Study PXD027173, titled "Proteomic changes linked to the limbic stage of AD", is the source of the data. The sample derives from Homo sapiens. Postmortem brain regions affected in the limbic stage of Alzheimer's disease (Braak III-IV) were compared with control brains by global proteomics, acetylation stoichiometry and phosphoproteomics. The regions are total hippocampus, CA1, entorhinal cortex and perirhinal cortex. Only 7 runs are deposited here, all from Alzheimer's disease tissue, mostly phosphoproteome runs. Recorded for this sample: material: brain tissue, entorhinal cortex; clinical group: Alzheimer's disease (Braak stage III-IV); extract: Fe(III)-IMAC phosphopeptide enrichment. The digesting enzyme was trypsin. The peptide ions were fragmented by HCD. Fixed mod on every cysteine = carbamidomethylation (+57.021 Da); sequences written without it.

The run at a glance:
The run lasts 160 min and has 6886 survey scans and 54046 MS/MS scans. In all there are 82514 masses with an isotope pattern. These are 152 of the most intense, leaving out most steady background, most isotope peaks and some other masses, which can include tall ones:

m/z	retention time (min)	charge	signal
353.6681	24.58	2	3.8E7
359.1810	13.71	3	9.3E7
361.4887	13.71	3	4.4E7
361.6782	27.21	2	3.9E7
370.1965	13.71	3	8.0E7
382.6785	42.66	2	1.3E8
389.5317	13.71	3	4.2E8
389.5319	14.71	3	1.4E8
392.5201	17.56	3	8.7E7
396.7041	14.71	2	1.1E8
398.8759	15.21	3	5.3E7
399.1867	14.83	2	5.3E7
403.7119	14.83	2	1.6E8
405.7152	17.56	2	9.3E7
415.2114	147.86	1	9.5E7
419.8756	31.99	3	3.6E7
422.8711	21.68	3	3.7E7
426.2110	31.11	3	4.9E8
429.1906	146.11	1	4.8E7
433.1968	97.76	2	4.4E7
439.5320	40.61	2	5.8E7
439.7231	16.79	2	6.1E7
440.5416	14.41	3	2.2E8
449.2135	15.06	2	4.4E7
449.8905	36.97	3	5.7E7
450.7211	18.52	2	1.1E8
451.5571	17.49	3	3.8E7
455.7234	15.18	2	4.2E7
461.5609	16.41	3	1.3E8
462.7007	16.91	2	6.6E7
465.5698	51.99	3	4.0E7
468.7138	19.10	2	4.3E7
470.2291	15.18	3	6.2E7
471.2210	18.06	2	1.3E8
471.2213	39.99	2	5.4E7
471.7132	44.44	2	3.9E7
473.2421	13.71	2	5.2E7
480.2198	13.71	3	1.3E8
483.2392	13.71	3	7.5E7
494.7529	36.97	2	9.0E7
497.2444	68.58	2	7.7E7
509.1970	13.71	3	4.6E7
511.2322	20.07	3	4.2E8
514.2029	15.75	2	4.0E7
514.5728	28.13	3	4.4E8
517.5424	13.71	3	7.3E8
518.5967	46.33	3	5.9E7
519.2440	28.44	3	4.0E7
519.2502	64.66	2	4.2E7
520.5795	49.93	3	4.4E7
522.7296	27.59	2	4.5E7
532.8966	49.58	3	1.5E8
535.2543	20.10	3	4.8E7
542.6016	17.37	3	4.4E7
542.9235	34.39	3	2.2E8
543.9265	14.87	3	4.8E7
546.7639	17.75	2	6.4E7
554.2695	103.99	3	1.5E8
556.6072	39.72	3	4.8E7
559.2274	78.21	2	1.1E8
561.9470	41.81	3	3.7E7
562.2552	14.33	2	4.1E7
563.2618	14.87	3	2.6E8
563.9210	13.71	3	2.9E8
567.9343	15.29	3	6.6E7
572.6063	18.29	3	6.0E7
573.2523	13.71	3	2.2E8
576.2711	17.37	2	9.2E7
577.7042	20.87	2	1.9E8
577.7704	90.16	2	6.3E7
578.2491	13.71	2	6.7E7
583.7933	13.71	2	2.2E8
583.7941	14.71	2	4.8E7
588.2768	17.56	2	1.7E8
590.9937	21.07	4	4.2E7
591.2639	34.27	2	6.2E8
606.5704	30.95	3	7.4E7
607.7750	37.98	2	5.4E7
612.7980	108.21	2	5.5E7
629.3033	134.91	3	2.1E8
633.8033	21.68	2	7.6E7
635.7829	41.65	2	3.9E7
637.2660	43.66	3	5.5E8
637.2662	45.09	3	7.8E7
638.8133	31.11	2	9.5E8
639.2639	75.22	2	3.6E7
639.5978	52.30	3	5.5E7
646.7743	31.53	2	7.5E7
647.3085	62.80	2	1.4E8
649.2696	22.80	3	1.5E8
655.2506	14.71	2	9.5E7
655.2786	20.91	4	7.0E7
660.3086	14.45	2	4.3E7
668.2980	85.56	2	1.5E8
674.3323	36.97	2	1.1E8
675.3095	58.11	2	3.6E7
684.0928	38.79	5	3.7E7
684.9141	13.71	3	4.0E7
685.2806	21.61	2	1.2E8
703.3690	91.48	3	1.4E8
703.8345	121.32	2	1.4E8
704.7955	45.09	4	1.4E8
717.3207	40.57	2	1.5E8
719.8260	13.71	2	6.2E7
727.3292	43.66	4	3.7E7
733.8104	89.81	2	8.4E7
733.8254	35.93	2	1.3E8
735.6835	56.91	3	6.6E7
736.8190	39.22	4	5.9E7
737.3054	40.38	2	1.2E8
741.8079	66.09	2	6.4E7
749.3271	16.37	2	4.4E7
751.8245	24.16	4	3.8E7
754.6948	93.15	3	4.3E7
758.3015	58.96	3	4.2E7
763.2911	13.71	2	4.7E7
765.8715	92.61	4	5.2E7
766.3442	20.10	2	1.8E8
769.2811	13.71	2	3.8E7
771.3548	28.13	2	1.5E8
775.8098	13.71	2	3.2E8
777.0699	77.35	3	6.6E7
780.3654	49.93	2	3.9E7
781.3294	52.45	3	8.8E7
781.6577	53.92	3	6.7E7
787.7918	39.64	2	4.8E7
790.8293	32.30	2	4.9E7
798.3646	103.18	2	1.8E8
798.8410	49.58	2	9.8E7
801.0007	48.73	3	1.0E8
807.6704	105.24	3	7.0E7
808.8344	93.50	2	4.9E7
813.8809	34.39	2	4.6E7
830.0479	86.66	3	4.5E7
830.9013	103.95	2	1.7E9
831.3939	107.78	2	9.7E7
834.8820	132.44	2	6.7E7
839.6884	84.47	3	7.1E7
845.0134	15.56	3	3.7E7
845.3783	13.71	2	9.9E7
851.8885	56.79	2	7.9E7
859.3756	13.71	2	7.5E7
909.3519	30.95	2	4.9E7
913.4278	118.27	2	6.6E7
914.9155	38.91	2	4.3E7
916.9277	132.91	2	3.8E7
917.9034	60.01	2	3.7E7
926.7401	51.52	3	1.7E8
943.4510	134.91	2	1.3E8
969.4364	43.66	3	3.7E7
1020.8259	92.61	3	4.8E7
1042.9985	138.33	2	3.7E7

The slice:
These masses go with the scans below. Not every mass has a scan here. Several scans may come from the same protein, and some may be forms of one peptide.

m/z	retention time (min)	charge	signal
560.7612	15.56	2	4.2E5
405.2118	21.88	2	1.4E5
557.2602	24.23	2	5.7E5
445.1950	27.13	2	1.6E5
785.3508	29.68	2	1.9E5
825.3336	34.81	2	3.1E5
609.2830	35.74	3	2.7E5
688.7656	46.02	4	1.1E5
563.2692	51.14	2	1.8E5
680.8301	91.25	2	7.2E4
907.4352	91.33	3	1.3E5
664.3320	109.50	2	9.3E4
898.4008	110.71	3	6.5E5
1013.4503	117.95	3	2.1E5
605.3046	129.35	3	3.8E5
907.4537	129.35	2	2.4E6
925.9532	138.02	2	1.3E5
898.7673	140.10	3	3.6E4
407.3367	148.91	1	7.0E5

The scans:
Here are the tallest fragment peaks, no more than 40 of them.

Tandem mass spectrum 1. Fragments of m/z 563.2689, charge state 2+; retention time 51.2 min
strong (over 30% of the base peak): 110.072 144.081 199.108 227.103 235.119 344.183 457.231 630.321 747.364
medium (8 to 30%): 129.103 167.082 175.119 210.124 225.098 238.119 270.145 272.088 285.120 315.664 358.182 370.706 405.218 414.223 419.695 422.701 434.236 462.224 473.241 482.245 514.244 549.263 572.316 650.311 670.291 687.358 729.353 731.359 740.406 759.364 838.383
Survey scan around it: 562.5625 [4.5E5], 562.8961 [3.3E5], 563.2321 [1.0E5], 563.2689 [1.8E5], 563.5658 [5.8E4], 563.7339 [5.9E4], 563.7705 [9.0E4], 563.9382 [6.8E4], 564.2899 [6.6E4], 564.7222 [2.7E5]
Proposed sequence: LSSPATLNS(+79.97)R, high
Source protein: Trypsin (P00761, Sus scrofa), a common contaminant
Ions assigned: 175.119 [y1]; 270.145 [b3-H2O]; 358.182 [y3-H3PO4]; 370.706 [y7-H3PO4^2+]; 414.223 [y8-H3PO4^2+]; 419.695 [y7^2+]; 572.316 [y5-H3PO4]; 670.291 [y5]; 740.406 [y7-H3PO4]; 838.383 [y7]

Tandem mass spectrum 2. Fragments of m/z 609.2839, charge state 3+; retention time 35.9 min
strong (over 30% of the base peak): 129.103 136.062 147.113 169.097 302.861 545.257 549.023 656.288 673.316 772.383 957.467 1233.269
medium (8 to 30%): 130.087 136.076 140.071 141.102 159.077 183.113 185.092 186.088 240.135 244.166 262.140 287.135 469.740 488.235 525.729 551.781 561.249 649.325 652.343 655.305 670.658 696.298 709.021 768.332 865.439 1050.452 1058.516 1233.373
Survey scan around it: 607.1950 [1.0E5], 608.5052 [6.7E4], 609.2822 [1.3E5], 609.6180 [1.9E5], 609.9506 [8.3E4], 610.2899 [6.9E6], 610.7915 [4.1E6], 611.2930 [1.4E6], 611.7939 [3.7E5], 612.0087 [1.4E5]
Proposed sequence: NTSKGT(+79.97)VTGQVQGPEDK, low; alternatively NTS(+79.97)KGTVTGQVQGPEDK, very low; alternatively NT(+79.97)SKGTVTGQVQGPEDK, very low
Localization is not certain.
Source protein: Acylphosphatase-2 (ACYP2, P14621)
Ions assigned for the leading candidate: 129.103 [y1-H2O]; 130.087 [y1-NH3]; 147.113 [y1]; 159.077 [int. TG]; 186.088 [int. GQ]; 262.140 [y2]; 287.135 [int. TGQ]; 488.235 [y4]; 545.257 [y5]; 649.325 [y13-H3PO4^2+]; 655.305 [y6-H2O]; 656.288 [y6-NH3]; 673.316 [y6]; 768.332 [b7]; 772.383 [y7]; 957.467 [y9]; 1058.516 [y10]

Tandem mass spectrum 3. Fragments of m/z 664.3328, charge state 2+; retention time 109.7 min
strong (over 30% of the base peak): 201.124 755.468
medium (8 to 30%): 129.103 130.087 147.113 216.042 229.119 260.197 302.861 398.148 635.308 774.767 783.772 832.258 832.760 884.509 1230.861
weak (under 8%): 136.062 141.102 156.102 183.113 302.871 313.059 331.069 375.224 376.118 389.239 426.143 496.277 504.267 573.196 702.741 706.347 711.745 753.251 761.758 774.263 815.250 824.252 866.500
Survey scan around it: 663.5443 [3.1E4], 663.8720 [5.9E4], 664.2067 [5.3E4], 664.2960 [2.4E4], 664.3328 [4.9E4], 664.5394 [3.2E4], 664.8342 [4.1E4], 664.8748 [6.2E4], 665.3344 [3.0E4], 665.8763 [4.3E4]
Proposed sequence: Y(+79.97)SLEPVAVELK, fairly high; alternatively YS(+79.97)LEPVAVELK, very low
Localization is not certain.
Source protein: Phosphoglycerate kinase 1 (PGK1, P00558)
Ions assigned for the leading candidate: 129.103 [y1-H2O]; 130.087 [y1-NH3]; 147.113 [y1]; 216.042 [a1]; 260.197 [y2]; 313.059 [b2-H2O]; 331.069 [b2]; 389.239 [y3]; 426.143 [b3-H2O]; 496.277 [int. PVAVE]; 573.196 [b4]; 755.468 [y7]; 866.500 [y8-H2O]; 884.509 [y8]

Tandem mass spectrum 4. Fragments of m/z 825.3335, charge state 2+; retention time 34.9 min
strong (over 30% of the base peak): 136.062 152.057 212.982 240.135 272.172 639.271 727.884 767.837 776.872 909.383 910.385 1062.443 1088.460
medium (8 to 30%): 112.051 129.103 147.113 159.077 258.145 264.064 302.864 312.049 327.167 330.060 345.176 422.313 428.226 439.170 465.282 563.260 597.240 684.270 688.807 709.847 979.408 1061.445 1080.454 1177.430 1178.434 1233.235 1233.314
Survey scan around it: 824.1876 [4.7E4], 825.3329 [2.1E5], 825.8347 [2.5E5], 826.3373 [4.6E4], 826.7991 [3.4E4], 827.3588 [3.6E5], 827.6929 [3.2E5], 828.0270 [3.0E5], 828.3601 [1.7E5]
Proposed sequence: ASVSQTS(+79.97)PQSASS(+79.97)PR, medium; alternatively ASVSQT(+79.97)SPQSASS(+79.97)PR, very low
Localization is not certain.
Source protein: RB1-inducible coiled-coil protein 1 (RB1CC1, Q8TDY2)
Ions assigned for the leading candidate: 159.077 [b2]; 240.135 [b3-H2O]; 258.145 [b3]; 272.172 [y2]; 327.167 [b4-H2O]; 345.176 [b4]; 428.226 [y4-H3PO4]; 439.170 [y3]; 597.240 [y5]; 684.270 [y6]; 909.383 [y8]; 910.385 [y8 isotope]; 1177.430 [y10]

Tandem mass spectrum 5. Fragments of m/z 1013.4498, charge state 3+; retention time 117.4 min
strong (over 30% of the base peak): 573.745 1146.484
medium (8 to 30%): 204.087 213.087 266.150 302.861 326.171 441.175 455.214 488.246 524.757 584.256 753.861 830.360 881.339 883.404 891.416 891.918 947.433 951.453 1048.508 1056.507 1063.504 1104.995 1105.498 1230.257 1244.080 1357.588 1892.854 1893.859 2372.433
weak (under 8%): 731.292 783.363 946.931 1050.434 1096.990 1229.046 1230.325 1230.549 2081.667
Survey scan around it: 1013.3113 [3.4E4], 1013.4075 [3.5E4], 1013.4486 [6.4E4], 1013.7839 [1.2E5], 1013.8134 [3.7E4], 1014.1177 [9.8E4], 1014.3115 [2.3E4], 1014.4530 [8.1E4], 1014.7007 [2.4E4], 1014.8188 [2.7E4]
Proposed sequence: DPLEEM(+15.99)VPLSHLEEEQPPAPES(+79.97)PESR, fairly high
Source protein: Microtubule-associated serine/threonine-protein kinase 3 (MAST3, O60307)
Ions assigned: 213.087 [b2]; 266.150 [int. PPA]; 326.171 [b3]; 441.175 [y7^2+]; 455.214 [b4]; 488.246 [y4]; 524.757 [y10-H3PO4^2+]; 573.745 [y10^2+]; 584.256 [b5]; 731.292 [b6]; 753.861 [b13^2+]; 783.363 [y7-H3PO4]; 830.360 [b7]; 881.339 [y7]; 946.931 [b16^2+]; 951.453 [y9-H3PO4]; 1048.508 [y10-H3PO4]; 1104.995 [y19^2+]; 1105.498 [y19^2+ isotope]; 1146.484 [y10]; 1892.854 [b16]; 1893.859 [b16 isotope]

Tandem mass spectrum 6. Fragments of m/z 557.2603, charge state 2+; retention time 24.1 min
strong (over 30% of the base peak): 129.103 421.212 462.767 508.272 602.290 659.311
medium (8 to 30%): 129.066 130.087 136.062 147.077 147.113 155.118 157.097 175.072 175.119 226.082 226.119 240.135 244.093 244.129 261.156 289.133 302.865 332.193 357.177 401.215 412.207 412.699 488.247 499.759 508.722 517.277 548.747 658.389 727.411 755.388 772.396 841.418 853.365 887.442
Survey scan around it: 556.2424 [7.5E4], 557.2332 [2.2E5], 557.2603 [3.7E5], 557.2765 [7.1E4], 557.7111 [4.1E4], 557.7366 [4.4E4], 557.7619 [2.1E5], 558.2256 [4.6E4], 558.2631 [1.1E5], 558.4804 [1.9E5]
Proposed sequence: KCS(+79.97)VNLANK, high
Source protein: Isoform 1 of Four and a half LIM domains protein 1 (FHL1, Q13642-1) (or a close relative)
Ions assigned: 129.103 [y1-H2O]; 130.087 [y1-NH3]; 147.113 [y1]; 244.129 [y2-NH3]; 261.156 [y2]; 289.133 [b2]; 332.193 [y3]; 508.272 [precursor-H3PO4^2+]; 548.747 [precursor-NH3^2+]; 658.389 [y6]; 727.411 [y7-H3PO4]; 755.388 [b7-H3PO4]; 853.365 [b7]; 887.442 [y8-H3PO4]

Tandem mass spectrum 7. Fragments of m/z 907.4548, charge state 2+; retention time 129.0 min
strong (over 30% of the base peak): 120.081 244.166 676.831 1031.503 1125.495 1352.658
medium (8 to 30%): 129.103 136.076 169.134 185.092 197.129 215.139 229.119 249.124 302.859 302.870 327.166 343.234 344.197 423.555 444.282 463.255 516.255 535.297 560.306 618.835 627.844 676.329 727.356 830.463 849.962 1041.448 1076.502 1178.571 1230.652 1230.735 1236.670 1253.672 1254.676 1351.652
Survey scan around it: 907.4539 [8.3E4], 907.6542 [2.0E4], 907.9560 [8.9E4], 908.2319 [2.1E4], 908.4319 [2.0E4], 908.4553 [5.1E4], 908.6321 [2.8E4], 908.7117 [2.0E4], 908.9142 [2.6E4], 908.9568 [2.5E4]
Proposed sequence: ITFTPSS(+79.97)GIASEVTVPK, medium; alternatively ITFTPS(+79.97)SGIASEVTVPK, very low
Localization is not certain.
Source protein: Tenascin-R (TNR, Q92752)
Ions assigned for the leading candidate: 120.081 [Imm-F]; 129.103 [y1-H2O]; 197.129 [b2-H2O]; 215.139 [b2]; 244.166 [y2]; 343.234 [y3]; 344.197 [b3-H2O]; 444.282 [y4]; 463.255 [b4]; 535.297 [y11-H3PO4^2+]; 560.306 [b5]; 676.329 [y13^2+]; 830.463 [y8]; 1253.672 [y13-H3PO4]; 1351.652 [y13]

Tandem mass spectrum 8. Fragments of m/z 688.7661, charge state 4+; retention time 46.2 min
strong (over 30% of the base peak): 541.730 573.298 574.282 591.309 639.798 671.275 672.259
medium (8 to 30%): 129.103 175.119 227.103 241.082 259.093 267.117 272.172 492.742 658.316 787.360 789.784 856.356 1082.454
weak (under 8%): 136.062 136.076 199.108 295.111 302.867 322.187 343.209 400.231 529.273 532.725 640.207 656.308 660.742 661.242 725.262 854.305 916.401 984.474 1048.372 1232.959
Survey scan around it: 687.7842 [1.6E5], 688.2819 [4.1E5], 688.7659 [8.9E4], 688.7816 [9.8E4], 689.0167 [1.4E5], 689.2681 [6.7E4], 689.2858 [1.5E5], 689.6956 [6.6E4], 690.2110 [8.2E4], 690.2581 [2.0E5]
Proposed sequence: VHDRS(+79.97)EEEEEEEEEEEEEQPR, fairly high
Source protein: DDB1- and CUL4-associated factor 8 (DCAF8, Q5TAQ9)
Ions assigned: 175.119 [y1]; 272.172 [y2]; 400.231 [y3]; 529.273 [y4]; 658.316 [y5]; 660.742 [b10^2+]; 661.242 [b10^2+ isotope]; 725.262 [b11^2+]; 787.360 [y6]; 789.784 [b12^2+]; 854.305 [b13^2+]; 916.401 [y7]

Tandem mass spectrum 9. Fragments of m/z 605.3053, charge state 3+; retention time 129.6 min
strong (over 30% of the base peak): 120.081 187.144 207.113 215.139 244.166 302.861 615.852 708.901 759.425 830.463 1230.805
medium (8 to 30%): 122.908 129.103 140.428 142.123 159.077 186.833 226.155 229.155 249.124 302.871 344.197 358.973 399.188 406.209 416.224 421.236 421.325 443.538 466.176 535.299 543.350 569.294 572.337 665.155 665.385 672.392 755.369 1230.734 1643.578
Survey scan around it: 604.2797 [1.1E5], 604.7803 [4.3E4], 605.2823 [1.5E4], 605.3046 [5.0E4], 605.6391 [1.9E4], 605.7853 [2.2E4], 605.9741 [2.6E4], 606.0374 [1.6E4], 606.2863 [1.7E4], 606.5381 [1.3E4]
Proposed sequence: ITFTPSS(+79.97)GIASEVTVPK, medium; alternatively ITFTPS(+79.97)SGIASEVTVPK, very low; alternatively ITFT(+79.97)PSSGIASEVTVPK, very low
Localization is not certain.
Source protein: Tenascin-R (TNR, Q92752)
Ions assigned for the leading candidate: 120.081 [Imm-F]; 129.103 [y1-H2O]; 187.144 [a2]; 215.139 [b2]; 226.155 [y2-H2O]; 244.166 [y2]; 344.197 [b3-H2O]; 535.299 [y11-H3PO4^2+]; 543.350 [y5]; 672.392 [y6]; 759.425 [y7]; 830.463 [y8]

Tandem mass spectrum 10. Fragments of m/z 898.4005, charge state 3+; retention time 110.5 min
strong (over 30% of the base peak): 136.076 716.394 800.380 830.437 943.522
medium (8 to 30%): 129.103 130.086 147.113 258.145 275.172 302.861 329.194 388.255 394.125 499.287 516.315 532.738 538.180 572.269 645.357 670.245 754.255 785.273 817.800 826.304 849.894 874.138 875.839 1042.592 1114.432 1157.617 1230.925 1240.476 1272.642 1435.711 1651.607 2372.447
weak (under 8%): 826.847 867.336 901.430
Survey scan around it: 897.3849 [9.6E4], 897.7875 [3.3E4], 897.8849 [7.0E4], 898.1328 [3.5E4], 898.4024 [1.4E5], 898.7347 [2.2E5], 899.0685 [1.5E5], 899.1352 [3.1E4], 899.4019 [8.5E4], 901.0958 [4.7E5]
Proposed sequence: SSKS(+79.97)AEDLTDGSYDDVLNAEQLQK, low; alternatively SS(+79.97)KSAEDLTDGSYDDVLNAEQLQK, low; alternatively S(+79.97)SKSAEDLTDGSYDDVLNAEQLQK, very low
Localization is not certain.
Source protein: Isoform 2 of Armadillo repeat-containing protein 10 (ARMC10, Q8N2F6-2) (or a close relative)
Ions assigned for the leading candidate: 129.103 [y1-H2O]; 130.086 [y1-NH3]; 136.076 [Imm-Y]; 147.113 [y1]; 258.145 [y2-NH3]; 275.172 [y2]; 388.255 [y3]; 394.125 [int. YDD]; 499.287 [y4-NH3]; 516.315 [y4]; 572.269 [b6-H3PO4]; 645.357 [y5]; 670.245 [b6]; 716.394 [y6]; 785.273 [b7]; 800.380 [b8-H3PO4]; 826.304 [b15^2+]; 826.847 [b16-H3PO4^2+]; 830.437 [y7]; 875.839 [b16^2+]; 901.430 [b9-H3PO4]; 943.522 [y8]; 1042.592 [y9]; 1114.432 [b10]; 1157.617 [y10]; 1240.476 [b12-H2O]; 1272.642 [y11]; 1435.711 [y12]; 1651.607 [b15]

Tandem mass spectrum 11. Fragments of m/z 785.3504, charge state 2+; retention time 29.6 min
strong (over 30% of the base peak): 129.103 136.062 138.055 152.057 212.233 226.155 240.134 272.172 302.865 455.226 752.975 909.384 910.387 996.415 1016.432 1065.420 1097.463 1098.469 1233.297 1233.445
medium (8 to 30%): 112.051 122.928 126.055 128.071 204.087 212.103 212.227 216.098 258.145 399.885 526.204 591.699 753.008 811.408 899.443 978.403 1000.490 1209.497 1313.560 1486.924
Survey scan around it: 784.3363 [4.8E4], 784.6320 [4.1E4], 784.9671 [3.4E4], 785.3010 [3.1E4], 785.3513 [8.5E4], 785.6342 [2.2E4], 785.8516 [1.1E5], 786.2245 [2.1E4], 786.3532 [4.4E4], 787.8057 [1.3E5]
Proposed sequence: ASVSQTSPQSASS(+79.97)PR, medium; alternatively ASVSQTSPQSAS(+79.97)SPR, very low
Localization is not certain.
Source protein: RB1-inducible coiled-coil protein 1 (RB1CC1, Q8TDY2)
Ions assigned for the leading candidate: 240.134 [b3-H2O]; 258.145 [b3]; 272.172 [y2]; 455.226 [b5-H2O]; 526.204 [y4]; 811.408 [y8-H3PO4]; 909.384 [y8]; 910.387 [y8 isotope]; 978.403 [y9-H2O]; 996.415 [y9]; 1097.463 [y10]; 1098.469 [y10 isotope]

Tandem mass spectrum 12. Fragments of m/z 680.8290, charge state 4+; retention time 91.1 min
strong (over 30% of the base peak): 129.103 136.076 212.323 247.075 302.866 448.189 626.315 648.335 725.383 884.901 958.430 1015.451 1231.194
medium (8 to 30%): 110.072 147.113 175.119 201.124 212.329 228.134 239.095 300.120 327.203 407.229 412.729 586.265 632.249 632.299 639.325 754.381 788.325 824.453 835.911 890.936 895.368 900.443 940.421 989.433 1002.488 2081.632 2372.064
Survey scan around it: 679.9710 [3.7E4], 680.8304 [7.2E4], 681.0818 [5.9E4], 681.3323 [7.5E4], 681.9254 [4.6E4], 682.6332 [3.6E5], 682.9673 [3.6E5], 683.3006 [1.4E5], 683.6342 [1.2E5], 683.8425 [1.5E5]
Proposed sequence: VPSDVQVVQYQELKPDPSHS(+79.97)PYK, medium; alternatively VPSDVQVVQYQELKPDPS(+79.97)HSPYK, very low
Localization is not certain.
Source protein: Multiple C2 and transmembrane domain-containing protein 1 (MCTP1, Q6DN14)
Ions assigned for the leading candidate: 110.072 [Imm-H]; 129.103 [y1-H2O]; 136.076 [Imm-Y]; 147.113 [y1]; 228.134 [int. VQ]; 300.120 [int. PSD]; 327.203 [int. VQV]; 407.229 [y3]; 448.189 [y7^2+]; 626.315 [b6]; 725.383 [b7]; 754.381 [y13-H3PO4^2+]; 824.453 [b8]; 835.911 [y14-H3PO4^2+]; 884.901 [y14^2+]; 895.368 [y7]; 940.421 [y15-NH3^2+]

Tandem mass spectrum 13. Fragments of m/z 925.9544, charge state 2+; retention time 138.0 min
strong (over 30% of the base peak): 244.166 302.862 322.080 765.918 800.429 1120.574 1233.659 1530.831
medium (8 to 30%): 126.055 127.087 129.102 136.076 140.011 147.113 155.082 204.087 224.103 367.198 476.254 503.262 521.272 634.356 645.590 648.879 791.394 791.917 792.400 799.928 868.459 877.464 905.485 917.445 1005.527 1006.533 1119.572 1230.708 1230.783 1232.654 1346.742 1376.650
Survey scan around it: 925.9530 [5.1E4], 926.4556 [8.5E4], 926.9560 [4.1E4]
Proposed sequence: GPS(+79.97)PSLLNTISLDTMPK, fairly high
Source protein: Microtubule-associated serine/threonine-protein kinase 3 (MAST3, O60307)
Ions assigned: 127.087 [a2]; 129.102 [y1-H2O]; 147.113 [y1]; 155.082 [b2]; 224.103 [b3-H3PO4]; 244.166 [y2]; 322.080 [b3]; 476.254 [y4]; 521.272 [b6-H3PO4]; 634.356 [b7-H3PO4]; 791.394 [y7]; 799.928 [y15-H3PO4^2+]; 917.445 [precursor-NH3^2+]; 1005.527 [y9]; 1006.533 [y9 isotope]; 1119.572 [y10]; 1120.574 [y10 isotope]; 1232.654 [y11]

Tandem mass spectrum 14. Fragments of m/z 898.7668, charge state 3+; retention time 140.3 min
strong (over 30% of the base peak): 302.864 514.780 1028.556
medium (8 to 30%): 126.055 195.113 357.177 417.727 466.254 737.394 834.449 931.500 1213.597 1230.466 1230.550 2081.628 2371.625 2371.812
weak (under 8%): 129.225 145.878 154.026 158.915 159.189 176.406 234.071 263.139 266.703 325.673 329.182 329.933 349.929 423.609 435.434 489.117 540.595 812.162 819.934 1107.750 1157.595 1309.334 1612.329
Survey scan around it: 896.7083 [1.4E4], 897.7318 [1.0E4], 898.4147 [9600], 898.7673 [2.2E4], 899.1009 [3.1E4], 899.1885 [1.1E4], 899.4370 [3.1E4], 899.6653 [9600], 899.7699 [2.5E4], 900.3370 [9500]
Proposed sequence: S(+79.97)SSLPGTACLEQLLEPPPPPAEPAR, very low; alternatively SSS(+79.97)LPGTACLEQLLEPPPPPAEPAR, very low; alternatively SS(+79.97)SLPGTACLEQLLEPPPPPAEPAR, very low; alternatively SSSLPGT(+79.97)ACLEQLLEPPPPPAEPAR, very low
Localization is not certain.
Source protein: Multiple C2 and transmembrane domain-containing protein 1 (MCTP1, Q6DN14)
Ions assigned for the leading candidate: 195.113 [int. PP]; 357.177 [b4-H3PO4]; 417.727 [y8^2+]; 466.254 [y9^2+]; 514.780 [y10^2+]; 737.394 [y7]; 834.449 [y8]; 931.500 [y9]; 1028.556 [y10]; 1157.595 [y11]

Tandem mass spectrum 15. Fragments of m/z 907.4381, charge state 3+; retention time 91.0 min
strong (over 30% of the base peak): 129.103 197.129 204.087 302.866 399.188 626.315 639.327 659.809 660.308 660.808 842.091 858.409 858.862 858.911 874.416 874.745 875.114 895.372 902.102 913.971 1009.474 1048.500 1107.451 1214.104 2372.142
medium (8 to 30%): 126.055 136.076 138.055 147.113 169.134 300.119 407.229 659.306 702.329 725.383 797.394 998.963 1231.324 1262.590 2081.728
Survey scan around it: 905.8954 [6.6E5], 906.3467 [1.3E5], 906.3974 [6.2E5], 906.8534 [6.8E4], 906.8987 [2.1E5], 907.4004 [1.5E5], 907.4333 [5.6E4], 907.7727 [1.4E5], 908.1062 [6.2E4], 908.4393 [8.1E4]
Proposed sequence: VPSDVQVVQYQELKPDPSHS(+79.97)PYK, medium; alternatively VPSDVQVVQYQELKPDPS(+79.97)HSPYK, very low
Localization is not certain.
Source protein: Multiple C2 and transmembrane domain-containing protein 1 (MCTP1, Q6DN14)
Ions assigned for the leading candidate: 129.103 [y1-H2O]; 136.076 [Imm-Y]; 147.113 [y1]; 169.134 [a2]; 197.129 [b2]; 300.119 [int. PSD]; 399.188 [b4]; 407.229 [y3]; 626.315 [b6]; 725.383 [b7]; 797.394 [y7-H3PO4]; 874.416 [y22^3+]; 874.745 [y22^3+ isotope]; 895.372 [y7]; 1009.474 [y9-H3PO4]; 1107.451 [y9]; 1262.590 [y21^2+]

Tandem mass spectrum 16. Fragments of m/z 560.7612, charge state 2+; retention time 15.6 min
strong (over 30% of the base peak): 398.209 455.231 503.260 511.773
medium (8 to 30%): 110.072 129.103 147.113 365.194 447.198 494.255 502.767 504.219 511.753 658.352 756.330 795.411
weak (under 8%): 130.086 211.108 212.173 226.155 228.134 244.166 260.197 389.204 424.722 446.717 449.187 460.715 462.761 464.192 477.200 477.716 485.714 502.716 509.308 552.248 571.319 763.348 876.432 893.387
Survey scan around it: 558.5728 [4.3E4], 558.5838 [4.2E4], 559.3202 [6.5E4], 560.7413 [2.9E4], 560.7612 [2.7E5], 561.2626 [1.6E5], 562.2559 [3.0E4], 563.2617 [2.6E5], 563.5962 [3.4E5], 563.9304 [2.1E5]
Proposed sequence: INHSNQS(+79.97)IK, fairly high; alternatively INHS(+79.97)NQSIK, very low
Localization is not certain.
Source protein: Isoform 2 of Armadillo repeat-containing protein 10 (ARMC10, Q8N2F6-2) (or a close relative)
Ions assigned for the leading candidate: 110.072 [Imm-H]; 129.103 [y1-H2O]; 130.086 [y1-NH3]; 147.113 [y1]; 211.108 [b2-NH3]; 228.134 [b2]; 260.197 [y2]; 365.194 [b3]; 398.209 [y7-H3PO4^2+]; 447.198 [y7^2+]; 455.231 [y8-H3PO4^2+]; 504.219 [y8^2+]; 511.773 [precursor-H3PO4^2+]; 552.248 [precursor-NH3^2+]; 571.319 [y5-H3PO4]; 658.352 [y6-H3PO4]; 756.330 [y6]; 763.348 [b7-H3PO4]; 795.411 [y7-H3PO4]; 876.432 [b8-H3PO4]; 893.387 [y7]

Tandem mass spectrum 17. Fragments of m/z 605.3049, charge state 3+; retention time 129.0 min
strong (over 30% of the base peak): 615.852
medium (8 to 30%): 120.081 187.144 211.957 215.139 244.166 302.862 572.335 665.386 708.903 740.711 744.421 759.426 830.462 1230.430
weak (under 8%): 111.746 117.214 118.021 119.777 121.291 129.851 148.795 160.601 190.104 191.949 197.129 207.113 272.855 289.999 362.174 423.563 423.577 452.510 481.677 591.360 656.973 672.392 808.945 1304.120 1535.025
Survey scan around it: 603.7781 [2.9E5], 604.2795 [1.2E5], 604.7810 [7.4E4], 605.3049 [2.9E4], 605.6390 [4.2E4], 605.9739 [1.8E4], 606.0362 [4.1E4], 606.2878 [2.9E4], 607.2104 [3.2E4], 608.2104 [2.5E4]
Proposed sequence: ITFT(+79.97)PSSGIASEVTVPK, low; alternatively ITFTPS(+79.97)SGIASEVTVPK, very low; alternatively ITFTPSS(+79.97)GIASEVTVPK, very low
Localization is not certain.
Source protein: Tenascin-R (TNR, Q92752)
Ions assigned for the leading candidate: 120.081 [Imm-F]; 187.144 [a2]; 197.129 [b2-H2O]; 215.139 [b2]; 244.166 [y2]; 672.392 [y6]; 759.426 [y7]; 830.462 [y8]

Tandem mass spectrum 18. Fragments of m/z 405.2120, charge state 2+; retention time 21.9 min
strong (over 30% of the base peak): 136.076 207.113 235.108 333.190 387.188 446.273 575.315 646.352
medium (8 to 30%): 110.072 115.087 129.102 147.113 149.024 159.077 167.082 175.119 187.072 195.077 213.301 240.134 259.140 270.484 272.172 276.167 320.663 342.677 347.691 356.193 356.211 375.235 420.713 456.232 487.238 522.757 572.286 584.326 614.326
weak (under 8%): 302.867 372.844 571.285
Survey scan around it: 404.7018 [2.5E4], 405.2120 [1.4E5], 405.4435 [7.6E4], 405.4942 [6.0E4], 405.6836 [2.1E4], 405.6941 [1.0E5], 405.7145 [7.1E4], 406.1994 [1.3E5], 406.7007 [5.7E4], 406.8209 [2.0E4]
Proposed sequence: YAEAVTR, high
Source protein: Phosphoglycerate kinase 1 (PGK1, P00558)
Ions assigned: 136.076 [Imm-Y]; 175.119 [y1]; 207.113 [a2]; 235.108 [b2]; 259.140 [y2-NH3]; 276.167 [y2]; 375.235 [y3]; 446.273 [y4]; 575.315 [y5]; 646.352 [y6]

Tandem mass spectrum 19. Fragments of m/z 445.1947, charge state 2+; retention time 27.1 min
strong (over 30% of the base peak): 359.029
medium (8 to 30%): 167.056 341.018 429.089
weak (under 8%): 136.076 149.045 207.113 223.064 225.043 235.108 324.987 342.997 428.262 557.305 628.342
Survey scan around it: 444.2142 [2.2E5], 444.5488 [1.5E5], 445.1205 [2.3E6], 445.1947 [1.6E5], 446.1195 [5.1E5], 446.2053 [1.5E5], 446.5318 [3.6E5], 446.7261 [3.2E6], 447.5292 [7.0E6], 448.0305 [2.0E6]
Proposed sequence: YAEAVT(+79.97)R, fairly high
Source protein: Phosphoglycerate kinase 1 (PGK1, P00558)
Ions assigned: 136.076 [Imm-Y]; 207.113 [a2]; 235.108 [b2]; 428.262 [y4-H3PO4]; 557.305 [y5-H3PO4]; 628.342 [y6-H3PO4]

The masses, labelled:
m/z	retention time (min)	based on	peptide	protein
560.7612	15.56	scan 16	INHSNQS(+79.97)IK (site uncertain)	ARMC10 (or a close relative)
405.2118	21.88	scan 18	YAEAVTR	PGK1
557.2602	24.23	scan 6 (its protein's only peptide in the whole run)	KCS(+79.97)VNLANK	FHL1 (or a close relative) (rests on one peptide)
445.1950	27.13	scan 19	YAEAVT(+79.97)R	PGK1
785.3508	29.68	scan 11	ASVSQTSPQSASS(+79.97)PR (site uncertain)	RB1CC1
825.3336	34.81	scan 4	ASVSQTS(+79.97)PQSASS(+79.97)PR (site uncertain)	RB1CC1
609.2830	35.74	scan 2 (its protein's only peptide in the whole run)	NTSKGT(+79.97)VTGQVQGPEDK (site uncertain)	ACYP2 (rests on one peptide)
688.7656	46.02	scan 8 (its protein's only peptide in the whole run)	VHDRS(+79.97)EEEEEEEEEEEEEQPR	DCAF8 (rests on one peptide)
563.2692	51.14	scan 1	LSSPATLNS(+79.97)R	Trypsin (P00761) of Sus scrofa, a contaminant
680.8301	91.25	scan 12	VPSDVQVVQYQELKPDPSHS(+79.97)PYK (site uncertain)	MCTP1
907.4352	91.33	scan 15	VPSDVQVVQYQELKPDPSHS(+79.97)PYK (site uncertain)	MCTP1
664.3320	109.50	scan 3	Y(+79.97)SLEPVAVELK (site uncertain)	PGK1
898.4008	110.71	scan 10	SSKS(+79.97)AEDLTDGSYDDVLNAEQLQK (site uncertain)	ARMC10 (or a close relative)
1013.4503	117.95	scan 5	DPLEEM(+15.99)VPLSHLEEEQPPAPES(+79.97)PESR	MAST3
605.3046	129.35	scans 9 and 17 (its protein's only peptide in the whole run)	ITFTPSS(+79.97)GIASEVTVPK (site uncertain)	TNR (rests on one peptide)
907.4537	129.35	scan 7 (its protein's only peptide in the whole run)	ITFTPSS(+79.97)GIASEVTVPK (site uncertain)	TNR (rests on one peptide)
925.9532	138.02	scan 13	GPS(+79.97)PSLLNTISLDTMPK	MAST3
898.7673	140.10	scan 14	S(+79.97)SSLPGTACLEQLLEPPPPPAEPAR (site uncertain)	MCTP1
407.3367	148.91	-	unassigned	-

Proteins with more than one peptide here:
- Scans 3, 18 and 19: 2 peptides of Phosphoglycerate kinase 1 (PGK1, P00558). These scans cover residues 76-86 and 324-330 of its 417 residues.
- Scans 5 and 13: 2 peptides of Microtubule-associated serine/threonine-protein kinase 3 (MAST3, O60307). These scans cover residues 327-352 and 772-788 of its 1309 residues.
- Scans 10 and 16: 2 peptides of Isoform 2 of Armadillo repeat-containing protein 10 (ARMC10, Q8N2F6-2). These scans cover residues 42-65 and 112-120 of its 308 residues. Each could also come from a close relative.
- Scans 12, 14 and 15: 2 peptides of Multiple C2 and transmembrane domain-containing protein 1 (MCTP1, Q6DN14). These scans cover residues 198-222 and 970-992 of its 999 residues.